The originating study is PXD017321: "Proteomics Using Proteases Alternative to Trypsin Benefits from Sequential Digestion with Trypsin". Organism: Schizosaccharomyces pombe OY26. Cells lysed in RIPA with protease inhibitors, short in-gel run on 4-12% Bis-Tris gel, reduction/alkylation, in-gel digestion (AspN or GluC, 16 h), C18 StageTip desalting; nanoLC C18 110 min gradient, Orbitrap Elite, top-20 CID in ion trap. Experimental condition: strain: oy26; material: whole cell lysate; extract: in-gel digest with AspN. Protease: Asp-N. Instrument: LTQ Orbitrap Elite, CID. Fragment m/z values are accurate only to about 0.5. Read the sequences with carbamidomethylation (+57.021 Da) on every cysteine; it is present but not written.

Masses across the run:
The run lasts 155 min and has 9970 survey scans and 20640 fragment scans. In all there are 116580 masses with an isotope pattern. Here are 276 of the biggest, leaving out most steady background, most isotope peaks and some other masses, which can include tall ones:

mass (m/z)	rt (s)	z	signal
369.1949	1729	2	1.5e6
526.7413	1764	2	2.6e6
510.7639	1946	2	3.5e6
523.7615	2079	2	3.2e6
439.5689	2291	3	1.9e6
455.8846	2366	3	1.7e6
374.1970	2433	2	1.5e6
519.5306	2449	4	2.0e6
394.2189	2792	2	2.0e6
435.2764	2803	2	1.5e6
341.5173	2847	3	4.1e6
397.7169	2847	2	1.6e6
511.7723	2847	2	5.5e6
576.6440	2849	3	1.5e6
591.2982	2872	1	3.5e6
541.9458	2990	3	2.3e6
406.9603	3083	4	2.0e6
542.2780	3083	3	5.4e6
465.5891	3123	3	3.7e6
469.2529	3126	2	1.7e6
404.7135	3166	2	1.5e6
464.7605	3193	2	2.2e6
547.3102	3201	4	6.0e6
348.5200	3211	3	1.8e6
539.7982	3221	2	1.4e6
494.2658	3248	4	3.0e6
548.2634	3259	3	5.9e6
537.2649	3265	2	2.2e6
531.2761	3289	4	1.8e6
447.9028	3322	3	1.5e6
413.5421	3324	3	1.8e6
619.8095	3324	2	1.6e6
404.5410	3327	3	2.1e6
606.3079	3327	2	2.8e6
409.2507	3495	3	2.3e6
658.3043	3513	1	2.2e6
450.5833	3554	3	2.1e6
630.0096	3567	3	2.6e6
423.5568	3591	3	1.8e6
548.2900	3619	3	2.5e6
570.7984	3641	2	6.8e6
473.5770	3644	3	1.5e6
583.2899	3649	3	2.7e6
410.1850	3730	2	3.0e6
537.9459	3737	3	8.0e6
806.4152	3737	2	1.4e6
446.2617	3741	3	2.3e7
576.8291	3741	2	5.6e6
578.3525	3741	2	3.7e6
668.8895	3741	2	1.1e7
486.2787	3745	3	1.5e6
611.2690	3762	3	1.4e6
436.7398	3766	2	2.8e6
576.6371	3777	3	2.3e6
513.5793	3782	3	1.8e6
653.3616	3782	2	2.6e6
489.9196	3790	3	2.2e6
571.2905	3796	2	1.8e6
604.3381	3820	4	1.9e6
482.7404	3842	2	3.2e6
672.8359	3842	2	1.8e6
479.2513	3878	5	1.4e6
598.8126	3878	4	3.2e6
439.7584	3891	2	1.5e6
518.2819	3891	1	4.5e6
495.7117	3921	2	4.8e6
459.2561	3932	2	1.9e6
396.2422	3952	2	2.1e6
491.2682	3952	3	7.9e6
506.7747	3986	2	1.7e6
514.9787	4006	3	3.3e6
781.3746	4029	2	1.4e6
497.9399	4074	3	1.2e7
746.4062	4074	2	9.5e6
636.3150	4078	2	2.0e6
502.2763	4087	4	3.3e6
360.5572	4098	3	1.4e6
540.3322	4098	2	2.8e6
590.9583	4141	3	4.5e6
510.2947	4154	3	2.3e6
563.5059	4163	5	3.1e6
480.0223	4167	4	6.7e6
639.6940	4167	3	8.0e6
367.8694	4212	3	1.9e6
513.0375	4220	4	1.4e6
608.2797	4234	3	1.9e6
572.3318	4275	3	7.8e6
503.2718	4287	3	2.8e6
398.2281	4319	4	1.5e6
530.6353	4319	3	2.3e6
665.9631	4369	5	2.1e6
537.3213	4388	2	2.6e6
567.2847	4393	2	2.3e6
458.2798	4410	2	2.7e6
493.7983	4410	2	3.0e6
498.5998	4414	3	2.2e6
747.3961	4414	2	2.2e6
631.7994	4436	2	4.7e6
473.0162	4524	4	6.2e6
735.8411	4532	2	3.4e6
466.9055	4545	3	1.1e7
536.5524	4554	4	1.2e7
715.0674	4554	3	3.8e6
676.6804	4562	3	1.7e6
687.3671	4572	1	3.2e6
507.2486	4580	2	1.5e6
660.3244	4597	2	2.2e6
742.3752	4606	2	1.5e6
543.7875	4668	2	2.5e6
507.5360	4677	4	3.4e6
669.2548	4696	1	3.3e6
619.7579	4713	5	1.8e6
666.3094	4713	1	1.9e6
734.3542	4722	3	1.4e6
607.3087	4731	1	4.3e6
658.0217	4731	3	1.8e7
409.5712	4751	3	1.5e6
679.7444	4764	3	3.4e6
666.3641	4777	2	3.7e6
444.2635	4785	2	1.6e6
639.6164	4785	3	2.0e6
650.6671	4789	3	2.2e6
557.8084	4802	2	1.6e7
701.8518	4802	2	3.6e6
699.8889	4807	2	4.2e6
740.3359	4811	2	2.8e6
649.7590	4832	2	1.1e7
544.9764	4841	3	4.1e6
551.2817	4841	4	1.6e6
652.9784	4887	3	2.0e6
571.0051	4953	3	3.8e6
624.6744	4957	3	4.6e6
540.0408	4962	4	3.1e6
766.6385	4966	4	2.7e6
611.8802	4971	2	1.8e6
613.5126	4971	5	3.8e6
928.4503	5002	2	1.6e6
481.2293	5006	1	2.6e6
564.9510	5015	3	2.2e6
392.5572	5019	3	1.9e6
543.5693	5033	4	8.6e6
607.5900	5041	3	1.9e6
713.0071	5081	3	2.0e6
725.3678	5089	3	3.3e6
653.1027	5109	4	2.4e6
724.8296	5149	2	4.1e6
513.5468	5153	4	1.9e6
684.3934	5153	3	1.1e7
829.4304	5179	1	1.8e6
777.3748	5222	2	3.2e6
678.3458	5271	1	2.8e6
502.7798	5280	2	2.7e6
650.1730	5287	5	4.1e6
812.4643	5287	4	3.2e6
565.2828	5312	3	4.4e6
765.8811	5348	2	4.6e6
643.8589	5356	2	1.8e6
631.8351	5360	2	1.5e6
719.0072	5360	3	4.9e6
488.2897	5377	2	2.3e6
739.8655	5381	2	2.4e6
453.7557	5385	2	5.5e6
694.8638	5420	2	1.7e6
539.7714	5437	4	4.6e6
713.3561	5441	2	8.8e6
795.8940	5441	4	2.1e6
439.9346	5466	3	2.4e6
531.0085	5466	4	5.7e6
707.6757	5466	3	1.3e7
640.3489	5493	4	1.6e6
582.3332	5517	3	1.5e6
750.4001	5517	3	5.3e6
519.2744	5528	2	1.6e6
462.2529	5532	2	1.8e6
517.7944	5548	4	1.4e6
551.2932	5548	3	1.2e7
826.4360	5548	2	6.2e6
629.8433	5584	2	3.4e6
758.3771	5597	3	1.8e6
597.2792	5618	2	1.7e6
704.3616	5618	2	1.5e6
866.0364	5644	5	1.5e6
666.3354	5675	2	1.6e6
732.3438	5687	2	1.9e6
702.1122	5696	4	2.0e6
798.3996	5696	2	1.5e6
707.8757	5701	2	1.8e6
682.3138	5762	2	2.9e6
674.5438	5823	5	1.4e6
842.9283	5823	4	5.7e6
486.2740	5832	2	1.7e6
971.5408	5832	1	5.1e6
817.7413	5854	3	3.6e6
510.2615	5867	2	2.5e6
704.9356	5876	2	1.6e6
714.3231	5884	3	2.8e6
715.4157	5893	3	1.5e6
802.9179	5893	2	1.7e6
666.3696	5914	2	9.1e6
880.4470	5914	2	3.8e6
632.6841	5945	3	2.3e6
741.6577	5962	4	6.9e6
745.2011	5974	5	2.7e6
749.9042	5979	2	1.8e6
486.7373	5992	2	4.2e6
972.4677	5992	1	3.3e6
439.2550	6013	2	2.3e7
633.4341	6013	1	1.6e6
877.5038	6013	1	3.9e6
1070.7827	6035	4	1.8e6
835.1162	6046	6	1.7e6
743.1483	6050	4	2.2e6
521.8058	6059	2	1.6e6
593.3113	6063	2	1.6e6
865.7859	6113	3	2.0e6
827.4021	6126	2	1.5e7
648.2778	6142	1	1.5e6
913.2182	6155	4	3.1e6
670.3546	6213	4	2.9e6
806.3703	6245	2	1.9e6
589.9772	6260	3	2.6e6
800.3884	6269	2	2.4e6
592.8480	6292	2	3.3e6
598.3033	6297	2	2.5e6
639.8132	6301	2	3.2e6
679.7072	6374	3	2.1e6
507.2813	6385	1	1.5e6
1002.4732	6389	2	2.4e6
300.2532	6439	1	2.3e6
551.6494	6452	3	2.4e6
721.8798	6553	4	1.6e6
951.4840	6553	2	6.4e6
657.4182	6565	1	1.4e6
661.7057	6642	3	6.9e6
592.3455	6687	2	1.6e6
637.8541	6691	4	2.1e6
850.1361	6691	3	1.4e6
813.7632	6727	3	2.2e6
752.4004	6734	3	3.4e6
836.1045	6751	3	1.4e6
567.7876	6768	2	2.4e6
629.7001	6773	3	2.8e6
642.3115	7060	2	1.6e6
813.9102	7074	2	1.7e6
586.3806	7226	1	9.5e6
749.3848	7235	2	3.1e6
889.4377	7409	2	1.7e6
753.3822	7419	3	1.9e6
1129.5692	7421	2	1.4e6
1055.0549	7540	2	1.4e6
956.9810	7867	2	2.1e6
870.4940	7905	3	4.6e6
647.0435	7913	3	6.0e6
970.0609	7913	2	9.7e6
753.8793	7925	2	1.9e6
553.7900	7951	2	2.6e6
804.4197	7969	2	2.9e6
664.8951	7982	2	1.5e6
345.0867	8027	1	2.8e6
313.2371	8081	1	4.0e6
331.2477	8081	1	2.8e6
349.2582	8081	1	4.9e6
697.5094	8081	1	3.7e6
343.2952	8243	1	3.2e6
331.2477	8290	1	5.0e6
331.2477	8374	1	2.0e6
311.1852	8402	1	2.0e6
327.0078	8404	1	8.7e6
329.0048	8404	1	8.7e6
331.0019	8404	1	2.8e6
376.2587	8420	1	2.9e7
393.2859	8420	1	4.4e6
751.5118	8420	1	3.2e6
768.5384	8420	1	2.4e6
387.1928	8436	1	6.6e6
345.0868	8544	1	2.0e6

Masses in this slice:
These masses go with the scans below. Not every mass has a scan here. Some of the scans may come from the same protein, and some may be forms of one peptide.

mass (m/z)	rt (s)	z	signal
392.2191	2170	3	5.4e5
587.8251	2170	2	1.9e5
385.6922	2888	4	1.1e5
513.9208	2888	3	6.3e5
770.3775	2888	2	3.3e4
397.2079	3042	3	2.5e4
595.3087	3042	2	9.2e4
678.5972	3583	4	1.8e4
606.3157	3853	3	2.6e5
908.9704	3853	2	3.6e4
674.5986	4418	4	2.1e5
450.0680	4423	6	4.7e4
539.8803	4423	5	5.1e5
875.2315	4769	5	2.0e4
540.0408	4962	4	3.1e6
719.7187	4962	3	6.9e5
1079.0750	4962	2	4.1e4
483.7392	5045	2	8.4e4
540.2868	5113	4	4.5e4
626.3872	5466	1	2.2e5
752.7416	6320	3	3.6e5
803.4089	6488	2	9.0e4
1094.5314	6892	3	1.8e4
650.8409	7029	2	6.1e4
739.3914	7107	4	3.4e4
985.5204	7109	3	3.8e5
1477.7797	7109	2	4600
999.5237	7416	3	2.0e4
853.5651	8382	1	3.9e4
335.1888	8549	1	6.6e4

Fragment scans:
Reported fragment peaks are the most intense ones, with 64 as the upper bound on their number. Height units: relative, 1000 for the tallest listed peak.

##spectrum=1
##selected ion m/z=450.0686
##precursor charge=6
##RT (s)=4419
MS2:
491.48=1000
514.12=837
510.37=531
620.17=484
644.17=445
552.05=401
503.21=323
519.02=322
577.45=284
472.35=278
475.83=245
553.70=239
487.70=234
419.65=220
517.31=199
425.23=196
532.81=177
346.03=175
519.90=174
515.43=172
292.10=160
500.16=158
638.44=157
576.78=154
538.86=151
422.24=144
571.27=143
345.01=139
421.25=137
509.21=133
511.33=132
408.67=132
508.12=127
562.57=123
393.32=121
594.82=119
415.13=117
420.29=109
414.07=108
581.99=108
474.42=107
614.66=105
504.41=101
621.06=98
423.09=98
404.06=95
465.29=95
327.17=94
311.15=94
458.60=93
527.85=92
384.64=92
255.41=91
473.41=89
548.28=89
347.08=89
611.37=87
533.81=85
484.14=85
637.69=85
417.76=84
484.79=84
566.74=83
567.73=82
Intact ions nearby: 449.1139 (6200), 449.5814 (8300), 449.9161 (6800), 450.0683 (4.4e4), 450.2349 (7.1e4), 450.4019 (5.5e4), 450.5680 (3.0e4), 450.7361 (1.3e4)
Fragment matches: y4 510.37, y4 iso1 511.33, y13 3+ 514.12, y14 3+ 552.05, b16 3+ 620.17, y5 638.44
Potential peptides:
1. DKGRLSKEEIDRMVAEAEKYKAE, probability 99%
Protein: Probable heat shock protein ssa2 (ssa2, O59855)

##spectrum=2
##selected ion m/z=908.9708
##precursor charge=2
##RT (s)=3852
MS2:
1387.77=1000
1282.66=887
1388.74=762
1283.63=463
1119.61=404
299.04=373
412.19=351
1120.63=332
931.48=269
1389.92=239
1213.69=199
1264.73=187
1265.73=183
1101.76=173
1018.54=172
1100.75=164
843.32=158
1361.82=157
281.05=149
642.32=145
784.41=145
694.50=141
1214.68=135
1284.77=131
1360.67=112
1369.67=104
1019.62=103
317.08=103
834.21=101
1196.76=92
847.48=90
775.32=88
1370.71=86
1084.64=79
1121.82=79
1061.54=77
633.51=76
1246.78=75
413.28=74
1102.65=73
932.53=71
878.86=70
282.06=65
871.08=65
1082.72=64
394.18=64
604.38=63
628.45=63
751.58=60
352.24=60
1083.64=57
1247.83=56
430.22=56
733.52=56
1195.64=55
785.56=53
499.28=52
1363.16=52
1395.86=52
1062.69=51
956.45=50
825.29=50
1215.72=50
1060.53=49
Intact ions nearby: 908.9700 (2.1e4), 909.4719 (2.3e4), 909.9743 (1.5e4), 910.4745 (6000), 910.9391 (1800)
Fragment matches: b3-H2O 299.04, b3 317.08, y3-H2O 352.24, b4-H2O 412.19, b4 430.22, a5 499.28, y5 604.38, b6 628.45, y12 2+ 694.50, y9 1061.54, y9 iso1 1062.69, b10-H2O 1082.72, b10 1100.75, b11-H2O 1195.64, b11-NH3 1196.76, b11 1213.69, b11 iso1 1214.68, b12 1360.67, y12-H2O 1369.67, y12-H2O iso1 1370.71, y12 1387.77, y12 iso1 1388.74
Potential peptides:
1. NTTIPTKKSEIFSTYS, probability 99%
Protein: Probable heat shock protein ssa2 (ssa2, O59855)

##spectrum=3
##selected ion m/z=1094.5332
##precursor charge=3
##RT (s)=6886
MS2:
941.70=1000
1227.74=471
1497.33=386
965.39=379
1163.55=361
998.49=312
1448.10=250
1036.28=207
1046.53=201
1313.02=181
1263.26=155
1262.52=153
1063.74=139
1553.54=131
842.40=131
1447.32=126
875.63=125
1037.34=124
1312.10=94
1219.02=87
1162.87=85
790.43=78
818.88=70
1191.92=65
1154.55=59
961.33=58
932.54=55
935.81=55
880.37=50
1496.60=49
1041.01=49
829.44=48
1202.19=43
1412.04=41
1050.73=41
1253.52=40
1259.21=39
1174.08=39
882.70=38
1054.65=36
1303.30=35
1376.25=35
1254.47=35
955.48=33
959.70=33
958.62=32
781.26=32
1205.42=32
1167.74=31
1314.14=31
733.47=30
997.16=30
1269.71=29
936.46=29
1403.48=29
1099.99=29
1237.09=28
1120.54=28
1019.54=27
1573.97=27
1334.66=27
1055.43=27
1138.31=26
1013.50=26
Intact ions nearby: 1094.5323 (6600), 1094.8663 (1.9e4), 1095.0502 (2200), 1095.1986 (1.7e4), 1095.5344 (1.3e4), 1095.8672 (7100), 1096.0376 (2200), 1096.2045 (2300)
Fragment matches: y9 829.44, b23 3+ 842.40, b7 880.37, b26 3+ 941.70, b27 3+ 965.39, b28 3+ 998.49, b29 3+ or y30-H2O 3+ 1036.28, b20 2+ 1162.87, b23 2+ 1262.52, b24 2+ 1312.10, b11-H2O 1334.66, b25 2+ 1376.25, b27 2+ 1447.32, b29 2+ 1553.54
Potential peptides:
1. (+42.01)-DFFNGKEPCKSINPDEAVAYGAAVQAAVLTG, probability 80%
2. something unlisted, probability 20%
Protein: Probable heat shock protein ssa2 (ssa2, O59855), if the peptide is right

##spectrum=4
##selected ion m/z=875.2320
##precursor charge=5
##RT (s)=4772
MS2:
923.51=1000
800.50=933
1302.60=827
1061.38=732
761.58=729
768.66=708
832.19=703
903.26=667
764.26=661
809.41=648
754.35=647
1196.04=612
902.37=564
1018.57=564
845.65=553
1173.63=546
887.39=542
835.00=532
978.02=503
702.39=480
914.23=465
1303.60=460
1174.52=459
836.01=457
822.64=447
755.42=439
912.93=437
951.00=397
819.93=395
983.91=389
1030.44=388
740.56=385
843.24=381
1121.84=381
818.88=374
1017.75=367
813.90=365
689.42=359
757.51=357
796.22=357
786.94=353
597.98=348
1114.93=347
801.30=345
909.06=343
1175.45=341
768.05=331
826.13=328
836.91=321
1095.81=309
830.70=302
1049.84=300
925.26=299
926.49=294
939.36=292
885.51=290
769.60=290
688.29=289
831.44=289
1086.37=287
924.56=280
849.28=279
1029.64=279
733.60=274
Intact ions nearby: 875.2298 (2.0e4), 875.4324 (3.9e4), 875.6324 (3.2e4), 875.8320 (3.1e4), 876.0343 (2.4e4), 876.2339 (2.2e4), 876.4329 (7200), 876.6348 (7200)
Fragment matches: y6 689.42, b6 702.39, b13 2+ 761.58, b14 2+ 818.88, b8 902.37, y8 923.51, y8 iso1 924.56, b9 1030.44, y9 1086.37, y10 1173.63, y10 iso1 1174.52, y11 1302.60, y11 iso1 1303.60
Potential peptides:
1. DRMVAEAEKYKAEDEAESGRIQAKNHLESYAYSLRNSL, probability 90%
Protein: Probable heat shock protein ssa2 (ssa2, O59855)

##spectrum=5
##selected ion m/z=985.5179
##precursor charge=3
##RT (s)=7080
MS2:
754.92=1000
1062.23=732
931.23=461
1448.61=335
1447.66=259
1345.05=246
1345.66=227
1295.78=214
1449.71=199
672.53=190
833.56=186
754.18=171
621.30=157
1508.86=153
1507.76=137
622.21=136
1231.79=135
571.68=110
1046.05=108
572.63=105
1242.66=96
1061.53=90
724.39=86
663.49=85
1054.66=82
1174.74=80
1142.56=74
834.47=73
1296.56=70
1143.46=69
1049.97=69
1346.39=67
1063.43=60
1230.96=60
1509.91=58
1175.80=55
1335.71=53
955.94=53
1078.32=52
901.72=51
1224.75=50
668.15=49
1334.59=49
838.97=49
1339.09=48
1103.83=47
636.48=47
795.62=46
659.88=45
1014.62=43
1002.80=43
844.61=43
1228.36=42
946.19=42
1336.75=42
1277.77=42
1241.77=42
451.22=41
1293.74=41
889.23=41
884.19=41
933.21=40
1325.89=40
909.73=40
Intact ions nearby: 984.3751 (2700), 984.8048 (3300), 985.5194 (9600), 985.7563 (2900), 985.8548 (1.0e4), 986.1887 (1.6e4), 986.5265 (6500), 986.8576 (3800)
Fragment matches: b13 2+ 724.39, y14 2+ 754.18, y7 833.56, y7 iso1 834.47, b20 2+ 1061.53, y11 1242.66, b11 1277.77, b12 1334.59, b25 2+ 1345.05, b13 1447.66, y14 1507.76, y14 iso1 1508.86
Potential peptides:
1. DCNLLGKFELSGIPPAPRGVPQIEVTF, probability 90%
Protein: Probable heat shock protein ssa2 (ssa2, O59855) (or a close relative)

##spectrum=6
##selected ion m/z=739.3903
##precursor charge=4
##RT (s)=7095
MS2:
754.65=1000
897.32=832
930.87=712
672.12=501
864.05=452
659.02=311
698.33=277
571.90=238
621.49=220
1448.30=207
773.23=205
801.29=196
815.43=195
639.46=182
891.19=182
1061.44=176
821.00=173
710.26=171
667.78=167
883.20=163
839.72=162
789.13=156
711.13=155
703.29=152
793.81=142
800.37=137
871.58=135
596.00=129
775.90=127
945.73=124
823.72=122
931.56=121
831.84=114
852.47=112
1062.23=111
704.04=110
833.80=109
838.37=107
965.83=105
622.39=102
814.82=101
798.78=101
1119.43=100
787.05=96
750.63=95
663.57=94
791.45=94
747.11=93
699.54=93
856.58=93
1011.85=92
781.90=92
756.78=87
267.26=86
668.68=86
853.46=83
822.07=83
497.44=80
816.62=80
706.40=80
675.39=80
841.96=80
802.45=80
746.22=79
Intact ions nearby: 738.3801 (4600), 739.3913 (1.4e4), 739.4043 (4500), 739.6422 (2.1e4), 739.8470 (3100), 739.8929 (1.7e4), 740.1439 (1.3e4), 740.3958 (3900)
Fragment matches: y2 267.26, b10 2+ 596.00, b11 2+ 639.46, b12-H2O 2+ 659.02, b12 2+ 667.78, b19 3+ 675.39, y14-NH3 2+ 746.22, y14 2+ 754.65, b14 2+ 773.23, b7 801.29, b7 iso1 802.45, y16 2+ 839.72, b24 3+ 864.05, y17 2+ 883.20, b26 3+ or y18-H2O 2+ 930.87, b20 2+ 1061.44
Potential peptides:
1. DCNLLGKFELSGIPPAPRGVPQIEVTF, probability 99%
Protein: Probable heat shock protein ssa2 (ssa2, O59855) (or a close relative)

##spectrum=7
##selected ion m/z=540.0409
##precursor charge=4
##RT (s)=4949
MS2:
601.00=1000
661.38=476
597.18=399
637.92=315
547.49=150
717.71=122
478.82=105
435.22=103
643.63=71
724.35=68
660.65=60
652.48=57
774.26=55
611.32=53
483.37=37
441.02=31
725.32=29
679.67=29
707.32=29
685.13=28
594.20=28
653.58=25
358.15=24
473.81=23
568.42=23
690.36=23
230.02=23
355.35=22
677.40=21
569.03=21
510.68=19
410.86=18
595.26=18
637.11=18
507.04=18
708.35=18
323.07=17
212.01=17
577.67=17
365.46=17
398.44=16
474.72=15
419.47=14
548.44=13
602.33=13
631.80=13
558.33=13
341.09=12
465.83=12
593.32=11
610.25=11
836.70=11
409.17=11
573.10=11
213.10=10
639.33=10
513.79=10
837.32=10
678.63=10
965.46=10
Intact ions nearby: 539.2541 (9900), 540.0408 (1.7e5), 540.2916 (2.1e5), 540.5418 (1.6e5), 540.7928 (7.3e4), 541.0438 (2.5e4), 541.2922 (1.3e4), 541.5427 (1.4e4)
Fragment matches: b2 230.02, b3 358.15, y11-H2O 3+ 435.22, y11 3+ 441.02, y8 2+ 473.81, y12 3+ 478.82, b9 2+ 483.37, y9 2+ 547.49, b6-NH3 594.20, y10 2+ 597.18, y16 3+ 601.00, b6 611.32, b13-H2O 2+ 690.36, b7-NH3 707.32, y12 2+ 717.71, b7 724.35, b7 iso1 725.32, y13 2+ 774.26
Potential peptides:
1. DNQPGVLIQVFEGERARTK, probability 99%
Protein: Probable heat shock protein ssa2 (ssa2, O59855) (or a close relative)

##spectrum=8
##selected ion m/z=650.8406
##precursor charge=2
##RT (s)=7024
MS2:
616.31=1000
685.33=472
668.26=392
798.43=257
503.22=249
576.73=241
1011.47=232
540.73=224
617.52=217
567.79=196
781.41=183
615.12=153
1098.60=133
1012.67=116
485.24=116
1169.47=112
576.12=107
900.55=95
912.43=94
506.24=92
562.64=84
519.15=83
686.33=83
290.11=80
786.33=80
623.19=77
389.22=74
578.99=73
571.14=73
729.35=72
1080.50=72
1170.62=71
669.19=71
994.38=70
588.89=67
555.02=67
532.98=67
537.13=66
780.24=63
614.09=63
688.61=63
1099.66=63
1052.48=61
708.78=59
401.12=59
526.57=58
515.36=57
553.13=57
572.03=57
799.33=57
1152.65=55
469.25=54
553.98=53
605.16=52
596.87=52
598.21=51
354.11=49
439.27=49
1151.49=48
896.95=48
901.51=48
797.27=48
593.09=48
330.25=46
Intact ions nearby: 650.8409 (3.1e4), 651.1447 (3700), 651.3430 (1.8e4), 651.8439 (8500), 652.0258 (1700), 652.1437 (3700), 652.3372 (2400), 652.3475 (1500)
Fragment matches: y3 290.11, y4 389.22, b4 401.12, y5-H2O 485.24, y5 503.22, y6 616.31, b7-NH3 668.26, b7-NH3 iso1 669.19, b7 685.33, b7 iso1 686.33, y7 729.35, b8-NH3 781.41, b8 798.43, b8 iso1 799.33, y9 900.55, y9 iso1 901.51, b9 912.43, b10-NH3 994.38, b10 1011.47, b10 iso1 1012.67, b11-H2O 1080.50, b11 1098.60, b11 iso1 1099.66, b12-H2O 1151.49, b12 1169.47, b12 iso1 1170.62
Potential peptides:
1. DVDANGILNVSAL, probability 99%
Protein: Probable heat shock protein ssa2 (ssa2, O59855) (or a close relative)

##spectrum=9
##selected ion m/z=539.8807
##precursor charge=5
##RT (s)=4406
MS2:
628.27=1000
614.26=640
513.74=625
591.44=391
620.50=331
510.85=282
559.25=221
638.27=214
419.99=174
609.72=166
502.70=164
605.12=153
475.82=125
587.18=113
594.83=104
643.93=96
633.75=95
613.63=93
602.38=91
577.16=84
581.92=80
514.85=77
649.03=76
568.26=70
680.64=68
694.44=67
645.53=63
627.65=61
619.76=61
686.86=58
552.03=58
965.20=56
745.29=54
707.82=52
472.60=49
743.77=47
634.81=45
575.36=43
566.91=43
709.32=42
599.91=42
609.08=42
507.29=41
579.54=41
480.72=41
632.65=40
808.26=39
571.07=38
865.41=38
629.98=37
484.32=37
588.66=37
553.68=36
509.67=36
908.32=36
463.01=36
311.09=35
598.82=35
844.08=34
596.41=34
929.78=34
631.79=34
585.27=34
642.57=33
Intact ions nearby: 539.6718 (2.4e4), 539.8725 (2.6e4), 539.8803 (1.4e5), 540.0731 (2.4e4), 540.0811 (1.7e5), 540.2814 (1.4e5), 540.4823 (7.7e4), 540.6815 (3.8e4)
Fragment matches: y7 2+ 419.99, y12 3+ 475.82, b15 3+ 577.16, y15 3+ 594.83, y5 638.27, b17 3+ 643.93
Potential peptides:
1. DKGRLSKEEIDRMVAEAEKYKAE, probability 99%
Protein: Probable heat shock protein ssa2 (ssa2, O59855)

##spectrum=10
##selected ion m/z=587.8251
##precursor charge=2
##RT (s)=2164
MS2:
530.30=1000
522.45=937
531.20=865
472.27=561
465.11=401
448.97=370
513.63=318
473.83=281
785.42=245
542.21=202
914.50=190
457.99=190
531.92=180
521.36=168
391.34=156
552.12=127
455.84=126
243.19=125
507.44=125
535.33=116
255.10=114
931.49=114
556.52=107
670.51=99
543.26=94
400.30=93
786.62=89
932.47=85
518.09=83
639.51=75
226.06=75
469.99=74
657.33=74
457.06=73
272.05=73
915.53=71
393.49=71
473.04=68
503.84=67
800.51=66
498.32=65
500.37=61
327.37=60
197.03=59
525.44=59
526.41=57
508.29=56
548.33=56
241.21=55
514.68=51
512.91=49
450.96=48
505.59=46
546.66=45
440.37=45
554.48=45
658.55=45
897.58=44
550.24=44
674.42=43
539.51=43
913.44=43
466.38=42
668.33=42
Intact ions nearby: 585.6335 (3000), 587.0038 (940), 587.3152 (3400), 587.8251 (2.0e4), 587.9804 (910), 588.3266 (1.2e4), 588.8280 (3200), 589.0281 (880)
Fragment matches: b2-H2O 226.06, y2-H2O 243.19, b4-NH3 440.37, y8 2+ 466.38, y4 518.09, b9 2+ 522.45, y9 2+ 530.30, b6 657.33, b7 785.42, b8-NH3 897.58, y8-H2O 913.44, b8 914.50, b8 iso1 915.53, y8 931.49, y8 iso1 932.47
Potential peptides:
1. DKGRLSKEEI, probability 98%
Protein: Probable heat shock protein ssa2 (ssa2, O59855) (or a close relative)

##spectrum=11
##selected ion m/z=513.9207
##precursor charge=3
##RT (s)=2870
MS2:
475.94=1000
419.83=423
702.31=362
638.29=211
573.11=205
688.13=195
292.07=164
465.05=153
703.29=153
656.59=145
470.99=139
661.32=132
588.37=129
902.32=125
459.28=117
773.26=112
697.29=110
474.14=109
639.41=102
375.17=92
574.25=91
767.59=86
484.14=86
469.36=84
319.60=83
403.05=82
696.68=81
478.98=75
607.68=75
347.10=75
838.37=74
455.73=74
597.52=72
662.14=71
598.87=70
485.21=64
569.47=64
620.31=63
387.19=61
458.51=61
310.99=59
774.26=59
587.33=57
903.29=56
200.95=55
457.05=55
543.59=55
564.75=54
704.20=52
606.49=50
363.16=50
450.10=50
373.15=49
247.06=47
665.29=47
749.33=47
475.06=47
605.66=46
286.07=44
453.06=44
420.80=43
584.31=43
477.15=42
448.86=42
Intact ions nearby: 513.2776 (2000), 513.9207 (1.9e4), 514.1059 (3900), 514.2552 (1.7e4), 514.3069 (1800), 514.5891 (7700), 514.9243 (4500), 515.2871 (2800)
Relative to scan 9, the neutral mass is about 1155.63 Da lighter. The peaks in common include that scan's y5, y7 2+ and y12 3+.
Fragment matches: y5 2+ 319.60, y3 347.10, a3 375.17, b7 2+ 387.19, b3 403.05, y7 2+ 419.83, b12 3+ 465.05, a4 474.14, y12 3+ 475.94, y8 2+ or b4-H2O 484.14, y10 2+ 569.47, b5 573.11, b5 iso1 574.25, b10-H2O 2+ 588.37, y5-H2O 620.31, y5 638.29, y5 iso1 639.41, b11 2+ 661.32, b12 2+ 697.29, b6 702.31, b6 iso1 703.29, y6-H2O 749.33, b7 773.26, b7 iso1 774.26, y7 838.37, b8 902.32, b8 iso1 903.29
Potential peptides:
1. DRMVAEAEKYKAE, probability 99%
Protein: Probable heat shock protein ssa2 (ssa2, O59855)

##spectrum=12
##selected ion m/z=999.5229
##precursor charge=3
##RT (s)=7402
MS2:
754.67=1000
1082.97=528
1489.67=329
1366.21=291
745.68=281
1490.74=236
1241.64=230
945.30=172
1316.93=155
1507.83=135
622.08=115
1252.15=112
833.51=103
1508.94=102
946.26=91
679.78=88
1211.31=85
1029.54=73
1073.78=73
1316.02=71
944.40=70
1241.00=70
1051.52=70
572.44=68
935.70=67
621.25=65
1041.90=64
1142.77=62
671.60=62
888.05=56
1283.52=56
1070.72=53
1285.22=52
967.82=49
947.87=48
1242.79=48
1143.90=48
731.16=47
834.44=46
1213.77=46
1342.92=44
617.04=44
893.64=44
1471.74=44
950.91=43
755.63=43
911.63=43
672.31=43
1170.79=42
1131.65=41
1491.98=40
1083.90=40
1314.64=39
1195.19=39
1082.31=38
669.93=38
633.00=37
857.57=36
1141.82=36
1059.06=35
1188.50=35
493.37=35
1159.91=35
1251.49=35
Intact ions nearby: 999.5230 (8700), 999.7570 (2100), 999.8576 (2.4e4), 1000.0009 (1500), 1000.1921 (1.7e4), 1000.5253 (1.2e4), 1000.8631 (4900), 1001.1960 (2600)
Fragment matches: y11 2+ 622.08, b12-H2O 2+ 679.78, b13 2+ or y14-H2O 2+ 745.68, y14 2+ or b21 3+ 754.67, y7 833.51, y7 iso1 834.44, b20 2+ 1082.97, y21 2+ 1141.82, b22 2+ 1195.19, b23 2+ 1252.15, y24 2+ 1283.52, b25 2+ 1366.21, b13-H2O 1471.74, b13 1489.67, b13 iso1 1490.74, y14 1507.83, y14 iso1 1508.94
Potential peptides:
1. (+42.01)-DCNLLGKFELSGIPPAPRGVPQIEVTF, probability 30%
2. something unlisted, probability 70%
Protein: Probable heat shock protein ssa2 (ssa2, O59855) (or a close relative), if the peptide is right

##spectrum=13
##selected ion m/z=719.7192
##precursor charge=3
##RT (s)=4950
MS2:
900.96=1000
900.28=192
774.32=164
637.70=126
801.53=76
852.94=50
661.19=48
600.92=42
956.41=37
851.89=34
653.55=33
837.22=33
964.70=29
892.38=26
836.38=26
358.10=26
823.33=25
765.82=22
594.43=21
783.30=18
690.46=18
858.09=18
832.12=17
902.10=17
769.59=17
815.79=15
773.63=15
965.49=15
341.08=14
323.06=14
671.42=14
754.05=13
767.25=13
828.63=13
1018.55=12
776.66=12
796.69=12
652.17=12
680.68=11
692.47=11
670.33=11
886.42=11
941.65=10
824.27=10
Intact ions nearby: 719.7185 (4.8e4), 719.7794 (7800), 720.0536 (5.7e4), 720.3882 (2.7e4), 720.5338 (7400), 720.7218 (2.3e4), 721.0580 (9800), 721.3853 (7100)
Same neutral mass as scan 7, at another charge and at about the same time. Recurring here: that scan's b3, y13 2+ and y16 3+.
Fragment matches: b3 358.10, y16 3+ 600.92, b17 3+ or y17-H2O 3+ 637.70, y11 2+ 661.19, y13 2+ 774.32, y14 2+ 823.33, y15 2+ 851.89, y16 2+ 900.96, y17 2+ 964.70
Potential peptides:
1. DNQPGVLIQVFEGERARTK, probability 90%
Protein: Probable heat shock protein ssa2 (ssa2, O59855) (or a close relative)

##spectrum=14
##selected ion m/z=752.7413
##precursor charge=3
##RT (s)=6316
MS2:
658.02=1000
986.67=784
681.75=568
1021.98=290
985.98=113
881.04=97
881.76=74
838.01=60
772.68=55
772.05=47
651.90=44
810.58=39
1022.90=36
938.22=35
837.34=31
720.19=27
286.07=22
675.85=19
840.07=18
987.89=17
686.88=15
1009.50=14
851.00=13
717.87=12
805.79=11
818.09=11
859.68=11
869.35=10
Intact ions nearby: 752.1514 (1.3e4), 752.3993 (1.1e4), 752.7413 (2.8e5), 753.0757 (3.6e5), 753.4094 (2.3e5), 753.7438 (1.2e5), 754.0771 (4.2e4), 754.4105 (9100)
Fragment matches: b3 286.07, y19 3+ 658.02, y20 3+ 681.75, y15 2+ 772.05, y16 2+ 837.34, y17 2+ 881.04, y19 2+ 985.98, y20 2+ 1021.98
Potential peptides:
1. DVAPLSMGIETAGGVMTPLIKR, probability 90%
Protein: Probable heat shock protein ssa2 (ssa2, O59855)

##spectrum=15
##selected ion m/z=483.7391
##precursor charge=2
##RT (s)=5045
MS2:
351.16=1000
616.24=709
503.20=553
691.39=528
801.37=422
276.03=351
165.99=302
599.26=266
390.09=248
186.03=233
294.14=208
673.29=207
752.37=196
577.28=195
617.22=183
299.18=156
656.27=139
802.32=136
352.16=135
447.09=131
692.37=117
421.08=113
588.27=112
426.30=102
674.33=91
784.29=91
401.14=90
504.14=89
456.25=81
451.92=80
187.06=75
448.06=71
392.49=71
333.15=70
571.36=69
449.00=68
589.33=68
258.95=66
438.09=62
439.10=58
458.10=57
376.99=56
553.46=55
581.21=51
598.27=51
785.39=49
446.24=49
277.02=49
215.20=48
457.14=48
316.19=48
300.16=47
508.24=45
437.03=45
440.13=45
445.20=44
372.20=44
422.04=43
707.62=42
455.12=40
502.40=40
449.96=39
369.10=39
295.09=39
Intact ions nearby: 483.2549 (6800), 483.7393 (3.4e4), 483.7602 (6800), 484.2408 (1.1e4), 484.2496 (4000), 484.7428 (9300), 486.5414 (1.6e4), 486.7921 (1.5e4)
Fragment matches: y1 165.99, b2 276.03, y2 294.14, y3-H2O 333.15, y3 351.16, y3 iso1 352.16, b3-H2O 372.20, b3 390.09, b7 2+ 401.14, y7 2+ 426.30, y4-H2O 446.24, b4 503.20, b4 iso1 504.14, y5 577.28, a5 588.27, b5-H2O 598.27, b5-NH3 599.26, b5 616.24, b5 iso1 617.22, b6-NH3 656.27, b6 673.29, y6 691.39, y6 iso1 692.37, b7-NH3 784.29, b7-NH3 iso1 785.39, b7 801.37, b7 iso1 802.32
Potential peptides:
1. DCNLLGKF, probability 99%
Protein: Probable heat shock protein ssa2 (ssa2, O59855) (or a close relative)

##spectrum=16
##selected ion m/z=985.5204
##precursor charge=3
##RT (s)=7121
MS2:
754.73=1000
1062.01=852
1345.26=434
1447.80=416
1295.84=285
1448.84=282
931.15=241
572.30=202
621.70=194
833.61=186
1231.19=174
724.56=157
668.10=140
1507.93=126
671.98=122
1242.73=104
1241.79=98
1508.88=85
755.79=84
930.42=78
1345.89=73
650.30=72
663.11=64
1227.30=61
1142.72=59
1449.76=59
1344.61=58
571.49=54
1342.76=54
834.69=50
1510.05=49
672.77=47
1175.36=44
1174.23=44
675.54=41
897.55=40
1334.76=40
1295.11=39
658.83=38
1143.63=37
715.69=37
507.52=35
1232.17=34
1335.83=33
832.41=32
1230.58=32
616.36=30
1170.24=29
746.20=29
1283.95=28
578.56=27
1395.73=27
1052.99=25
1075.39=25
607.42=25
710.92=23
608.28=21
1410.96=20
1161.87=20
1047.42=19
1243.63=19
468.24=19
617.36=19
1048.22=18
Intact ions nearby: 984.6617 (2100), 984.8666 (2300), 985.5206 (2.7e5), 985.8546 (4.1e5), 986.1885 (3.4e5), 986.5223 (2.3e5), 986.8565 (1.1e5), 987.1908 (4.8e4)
Same precursor as scan 5. The peaks in common include scan 5's b12, b13, b13 2+, b20 2+, y7, y11 and y14.
Fragment matches: b5 616.36, b12 2+ 668.10, b13 2+ 724.56, y14 2+ 754.73, y7 833.61, y7 iso1 834.69, b20 2+ 1062.01, y22 2+ 1170.24, b22 2+ 1174.23, y11 1242.73, y11 iso1 1243.63, b12 1334.76, b12 iso1 1335.83, y13 1410.96, b13 1447.80, b13 iso1 1448.84, y14 1507.93, y14 iso1 1508.88
Potential peptides:
1. DCNLLGKFELSGIPPAPRGVPQIEVTF, probability 90%
Protein: Probable heat shock protein ssa2 (ssa2, O59855) (or a close relative)

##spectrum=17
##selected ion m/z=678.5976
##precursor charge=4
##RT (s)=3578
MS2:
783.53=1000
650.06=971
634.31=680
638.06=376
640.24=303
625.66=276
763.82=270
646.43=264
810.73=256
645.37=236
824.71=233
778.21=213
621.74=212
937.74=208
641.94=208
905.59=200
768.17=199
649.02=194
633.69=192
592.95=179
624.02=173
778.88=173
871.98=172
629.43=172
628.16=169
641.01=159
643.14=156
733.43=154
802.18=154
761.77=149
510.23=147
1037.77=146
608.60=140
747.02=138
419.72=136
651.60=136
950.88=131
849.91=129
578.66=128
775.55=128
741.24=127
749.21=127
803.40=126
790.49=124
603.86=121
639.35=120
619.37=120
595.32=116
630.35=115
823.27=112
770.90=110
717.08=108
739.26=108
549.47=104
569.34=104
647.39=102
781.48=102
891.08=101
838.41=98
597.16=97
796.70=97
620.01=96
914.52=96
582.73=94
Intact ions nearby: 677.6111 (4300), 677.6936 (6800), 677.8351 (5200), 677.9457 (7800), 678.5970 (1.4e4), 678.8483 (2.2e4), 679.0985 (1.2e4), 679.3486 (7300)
Fragment matches: y4 510.23, y5 638.06, b6-H2O 639.35, b6-NH3 640.24, y7 838.41, b8 914.52, b16 2+ 937.74, b18 2+ 1037.77
Potential peptides:
1. DKGRLSKEEIDRM(+15.99)VAEAEKYKAE, probability 90%
Protein: Probable heat shock protein ssa2 (ssa2, O59855)

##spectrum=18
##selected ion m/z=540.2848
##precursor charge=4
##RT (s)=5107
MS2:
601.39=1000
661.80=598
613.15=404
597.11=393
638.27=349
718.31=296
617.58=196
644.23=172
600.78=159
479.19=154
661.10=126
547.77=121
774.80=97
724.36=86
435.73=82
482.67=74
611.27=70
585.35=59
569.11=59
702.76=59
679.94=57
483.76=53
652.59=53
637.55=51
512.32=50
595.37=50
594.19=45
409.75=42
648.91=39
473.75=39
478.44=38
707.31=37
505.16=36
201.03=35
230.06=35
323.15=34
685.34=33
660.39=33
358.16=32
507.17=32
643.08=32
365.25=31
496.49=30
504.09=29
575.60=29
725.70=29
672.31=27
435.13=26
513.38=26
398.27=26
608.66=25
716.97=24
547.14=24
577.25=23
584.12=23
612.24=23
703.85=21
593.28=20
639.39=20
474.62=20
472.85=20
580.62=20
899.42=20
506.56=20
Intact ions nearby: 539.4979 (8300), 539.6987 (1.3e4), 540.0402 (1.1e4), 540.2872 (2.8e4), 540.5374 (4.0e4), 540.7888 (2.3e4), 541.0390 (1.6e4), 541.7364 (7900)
Fragment matches: b3 358.16, y12 3+ 479.19, b5 512.32, y9 2+ 547.77, b6-H2O 593.28, y10 2+ 597.11, y16 3+ 601.39, b6 611.27, b6 iso1 612.24, y11 2+ 661.10, y12 2+ 718.31, b7 724.36, y13 2+ 774.80
Potential peptides:
1. DNQPGVLIQVFEGERAR(+0.98)TK, probability 40%
2. DNQPGVLIQVFEGER(+0.98)ARTK, probability 30%
3. DNQPGVLIQ(+0.98)VFEGERARTK, probability 20%
Localization is not certain.
Protein: Probable heat shock protein ssa2 (ssa2, O59855) (or a close relative)

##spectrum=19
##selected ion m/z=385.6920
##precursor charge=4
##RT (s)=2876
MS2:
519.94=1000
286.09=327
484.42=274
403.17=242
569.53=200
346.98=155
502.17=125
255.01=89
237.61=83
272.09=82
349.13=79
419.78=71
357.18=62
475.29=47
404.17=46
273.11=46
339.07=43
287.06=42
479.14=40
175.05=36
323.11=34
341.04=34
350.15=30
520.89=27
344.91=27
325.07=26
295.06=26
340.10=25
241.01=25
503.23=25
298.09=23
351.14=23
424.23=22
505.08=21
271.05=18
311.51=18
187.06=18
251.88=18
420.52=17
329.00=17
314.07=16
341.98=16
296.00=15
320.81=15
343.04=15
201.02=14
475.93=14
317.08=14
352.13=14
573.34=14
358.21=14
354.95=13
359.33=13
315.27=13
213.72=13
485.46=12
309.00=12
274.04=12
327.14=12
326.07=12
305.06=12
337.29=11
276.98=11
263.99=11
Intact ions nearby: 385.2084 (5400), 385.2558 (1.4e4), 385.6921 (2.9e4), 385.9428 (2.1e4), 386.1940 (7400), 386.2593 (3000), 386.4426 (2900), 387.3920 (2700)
Same neutral mass as scan 11, at another charge and at about the same time. Recurring here: that scan's b3, y7 2+ and y10 2+.
Fragment matches: b2-NH3 255.01, b2 272.09, y3 or y9 3+ 346.98, b3 403.17, b3 iso1 404.17, y7 2+ 419.78, y8 2+ 484.42, b4 502.17, b4 iso1 503.23, y9 2+ 519.94, y10 2+ 569.53
Potential peptides:
1. DRMVAEAEKYKAE, probability 99%
Protein: Probable heat shock protein ssa2 (ssa2, O59855)

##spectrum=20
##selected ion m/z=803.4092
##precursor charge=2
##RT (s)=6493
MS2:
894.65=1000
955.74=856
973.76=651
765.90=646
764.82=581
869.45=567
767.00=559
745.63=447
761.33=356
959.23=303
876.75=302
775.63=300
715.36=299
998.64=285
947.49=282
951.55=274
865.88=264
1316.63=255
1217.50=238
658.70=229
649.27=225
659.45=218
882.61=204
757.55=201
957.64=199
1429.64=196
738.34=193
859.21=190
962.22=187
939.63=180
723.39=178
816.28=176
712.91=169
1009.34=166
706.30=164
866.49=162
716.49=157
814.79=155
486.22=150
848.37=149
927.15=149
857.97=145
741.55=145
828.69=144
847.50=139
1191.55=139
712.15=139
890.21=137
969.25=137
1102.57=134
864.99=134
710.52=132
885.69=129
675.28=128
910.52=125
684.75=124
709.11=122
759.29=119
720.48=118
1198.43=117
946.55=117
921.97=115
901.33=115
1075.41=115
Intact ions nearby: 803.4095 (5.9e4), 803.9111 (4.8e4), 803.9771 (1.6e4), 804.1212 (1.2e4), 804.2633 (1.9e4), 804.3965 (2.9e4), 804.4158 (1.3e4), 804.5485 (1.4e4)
Fragment matches: b5 486.22, b6 649.27, y7 659.45, b7 706.30, b8-H2O 759.29, b9 848.37, b10 947.49, y11 957.64, b11 1075.41, y12-H2O 1102.57, y13 1191.55, b13 1217.50, b14 1316.63, b15 1429.64
Potential peptides:
1. DEAVAYGAAVQAAVLTG, probability 99%
Protein: Probable heat shock protein ssa2 (ssa2, O59855)

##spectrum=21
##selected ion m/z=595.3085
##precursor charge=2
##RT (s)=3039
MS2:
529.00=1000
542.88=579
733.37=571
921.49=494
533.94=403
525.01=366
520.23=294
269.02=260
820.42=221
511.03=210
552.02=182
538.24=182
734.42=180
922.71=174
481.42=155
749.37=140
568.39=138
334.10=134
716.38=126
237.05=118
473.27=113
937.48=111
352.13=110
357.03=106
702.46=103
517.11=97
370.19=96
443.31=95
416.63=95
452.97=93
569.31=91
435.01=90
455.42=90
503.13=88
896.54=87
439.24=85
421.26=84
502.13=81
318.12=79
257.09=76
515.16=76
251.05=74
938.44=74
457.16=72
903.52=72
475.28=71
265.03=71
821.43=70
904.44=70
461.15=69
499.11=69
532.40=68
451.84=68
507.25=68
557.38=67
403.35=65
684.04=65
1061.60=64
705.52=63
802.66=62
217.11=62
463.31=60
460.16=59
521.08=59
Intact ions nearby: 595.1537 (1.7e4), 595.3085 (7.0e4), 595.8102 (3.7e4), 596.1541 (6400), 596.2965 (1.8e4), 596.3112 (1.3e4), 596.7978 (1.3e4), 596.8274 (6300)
Compared with scan 2, this peptide measures about 627.32 Da lighter. The peaks in common include scan 2's y9. Moved by the same mass: scan 2's b10 to 473.27 (b4 here), b12 to 733.37 (b6 here).
Fragment matches: y2-H2O 251.05, b2 257.09, y2 269.02, y3-H2O 352.13, y3 370.19, y4-H2O 439.24, y4 457.16, b4 473.27, b9-H2O 2+ 533.94, b9 2+ 542.88, b5-H2O 568.39, b6-NH3 716.38, b6 733.37, b6 iso1 734.42, b7 820.42, b7 iso1 821.43, b8-H2O 903.52, b8 921.49, y9 1061.60
Potential peptides:
1. KKSEIFSTYS, probability 99%
Protein: Probable heat shock protein ssa2 (ssa2, O59855)

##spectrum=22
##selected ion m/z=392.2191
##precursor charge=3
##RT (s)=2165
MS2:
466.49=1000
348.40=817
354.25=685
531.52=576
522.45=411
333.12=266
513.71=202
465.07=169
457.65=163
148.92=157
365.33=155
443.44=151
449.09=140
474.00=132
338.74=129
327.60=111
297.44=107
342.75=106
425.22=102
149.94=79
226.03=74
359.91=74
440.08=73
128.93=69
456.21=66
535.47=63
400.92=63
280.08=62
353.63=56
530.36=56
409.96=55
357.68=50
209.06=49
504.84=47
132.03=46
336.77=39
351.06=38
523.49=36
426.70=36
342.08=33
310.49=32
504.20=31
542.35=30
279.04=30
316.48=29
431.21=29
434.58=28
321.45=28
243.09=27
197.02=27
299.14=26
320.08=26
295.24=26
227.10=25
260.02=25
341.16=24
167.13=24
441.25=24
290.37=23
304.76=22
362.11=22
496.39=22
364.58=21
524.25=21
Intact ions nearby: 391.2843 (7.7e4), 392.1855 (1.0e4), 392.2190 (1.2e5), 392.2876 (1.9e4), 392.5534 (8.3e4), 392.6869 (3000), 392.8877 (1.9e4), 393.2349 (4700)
Fragment matches: y1 132.03, y9 3+ 354.25, y8 2+ 466.49, b9 2+ 522.45
Potential peptides:
1. DKGRLSKEEI, probability 85%
2. something unlisted, probability 15%
Protein: Probable heat shock protein ssa2 (ssa2, O59855) (or a close relative)

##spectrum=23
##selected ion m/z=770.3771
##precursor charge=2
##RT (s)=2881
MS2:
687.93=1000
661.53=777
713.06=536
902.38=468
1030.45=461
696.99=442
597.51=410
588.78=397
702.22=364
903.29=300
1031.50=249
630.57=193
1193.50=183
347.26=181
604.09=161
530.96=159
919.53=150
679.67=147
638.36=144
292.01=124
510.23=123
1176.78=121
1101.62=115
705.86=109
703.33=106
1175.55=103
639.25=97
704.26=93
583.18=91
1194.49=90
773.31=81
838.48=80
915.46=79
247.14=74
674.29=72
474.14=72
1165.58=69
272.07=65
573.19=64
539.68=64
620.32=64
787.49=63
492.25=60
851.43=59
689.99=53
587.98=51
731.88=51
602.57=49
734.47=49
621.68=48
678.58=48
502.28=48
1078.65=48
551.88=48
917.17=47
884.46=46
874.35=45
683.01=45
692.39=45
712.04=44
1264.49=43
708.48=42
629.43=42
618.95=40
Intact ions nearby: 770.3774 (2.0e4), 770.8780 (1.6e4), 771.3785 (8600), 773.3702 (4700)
The same neutral mass as scan 11, at another charge and at about the same time. The peaks in common include scan 11's b6, b7, b8, b11 2+, b12 2+, y3, y5 and y7.
Fragment matches: b2 272.07, y3 347.26, a4 474.14, y4-H2O 492.25, b4 502.28, y4 510.23, b5 573.19, b10 2+ 597.51, y5-H2O 620.32, y5 638.36, b11 2+ 661.53, a6 674.29, b12 2+ 696.99, b6 702.22, b6 iso1 703.33, y12 2+ 713.06, b7 773.31, y7 838.48, a8 874.35, b8-H2O 884.46, b8 902.38, b8 iso1 903.29, b9 1030.45, b9 iso1 1031.50, a10 1165.58, b10-H2O 1175.55, b10 1193.50, b10 iso1 1194.49
Potential peptides:
1. DRMVAEAEKYKAE, probability 99%
Protein: Probable heat shock protein ssa2 (ssa2, O59855)

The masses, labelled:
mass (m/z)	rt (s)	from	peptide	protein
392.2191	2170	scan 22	DKGRLSKEEI	ssa2 (or a close relative)
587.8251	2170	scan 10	DKGRLSKEEI	ssa2 (or a close relative)
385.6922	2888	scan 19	DRMVAEAEKYKAE	ssa2
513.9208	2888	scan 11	DRMVAEAEKYKAE	ssa2
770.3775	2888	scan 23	DRMVAEAEKYKAE	ssa2
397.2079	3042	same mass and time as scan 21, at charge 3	KKSEIFSTYS	ssa2
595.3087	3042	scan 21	KKSEIFSTYS	ssa2
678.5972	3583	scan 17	DKGRLSKEEIDRM(+15.99)VAEAEKYKAE	ssa2
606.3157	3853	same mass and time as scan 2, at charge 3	NTTIPTKKSEIFSTYS	ssa2
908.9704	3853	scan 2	NTTIPTKKSEIFSTYS	ssa2
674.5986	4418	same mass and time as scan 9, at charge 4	DKGRLSKEEIDRMVAEAEKYKAE	ssa2
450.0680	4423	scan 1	DKGRLSKEEIDRMVAEAEKYKAE	ssa2
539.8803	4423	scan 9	DKGRLSKEEIDRMVAEAEKYKAE	ssa2
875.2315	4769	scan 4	DRMVAEAEKYKAEDEAESGRIQAKNHLESYAYSLRNSL	ssa2
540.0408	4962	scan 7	DNQPGVLIQVFEGERARTK	ssa2 (or a close relative)
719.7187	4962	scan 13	DNQPGVLIQVFEGERARTK	ssa2 (or a close relative)
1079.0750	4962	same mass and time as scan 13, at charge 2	DNQPGVLIQVFEGERARTK	ssa2 (or a close relative)
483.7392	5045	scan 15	DCNLLGKF	ssa2 (or a close relative)
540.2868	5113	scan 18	DNQPGVLIQVFEGERAR(+0.98)TK (site uncertain)	ssa2 (or a close relative)
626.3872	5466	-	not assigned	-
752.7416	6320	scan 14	DVAPLSMGIETAGGVMTPLIKR	ssa2
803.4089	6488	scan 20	DEAVAYGAAVQAAVLTG	ssa2
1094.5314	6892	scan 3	(+42.01)-DFFNGKEPCKSINPDEAVAYGAAVQAAVLTG (uncertain)	ssa2, if the peptide is right
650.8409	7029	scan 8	DVDANGILNVSAL	ssa2 (or a close relative)
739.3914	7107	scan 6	DCNLLGKFELSGIPPAPRGVPQIEVTF	ssa2 (or a close relative)
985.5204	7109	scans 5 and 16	DCNLLGKFELSGIPPAPRGVPQIEVTF	ssa2 (or a close relative)
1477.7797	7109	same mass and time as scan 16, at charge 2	DCNLLGKFELSGIPPAPRGVPQIEVTF	ssa2 (or a close relative)
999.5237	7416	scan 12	(+42.01)-DCNLLGKFELSGIPPAPRGVPQIEVTF (only a guess)	ssa2 (or a close relative), if the peptide is right
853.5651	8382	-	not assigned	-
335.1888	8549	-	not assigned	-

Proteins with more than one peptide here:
- Scans 1, 2, 4, 5, 6, 7, 8, 9, 10, 11, 13, 14, 15, 16, 17, 18, 19, 20, 21, 22 and 23: 12 peptides of Probable heat shock protein ssa2 (ssa2, O59855). These scans cover residues 364-380, 393-489 and 504-551 of its 647 residues. 5 of the peptides could also come from a close relative. Scans 3 and 12 may belong here too.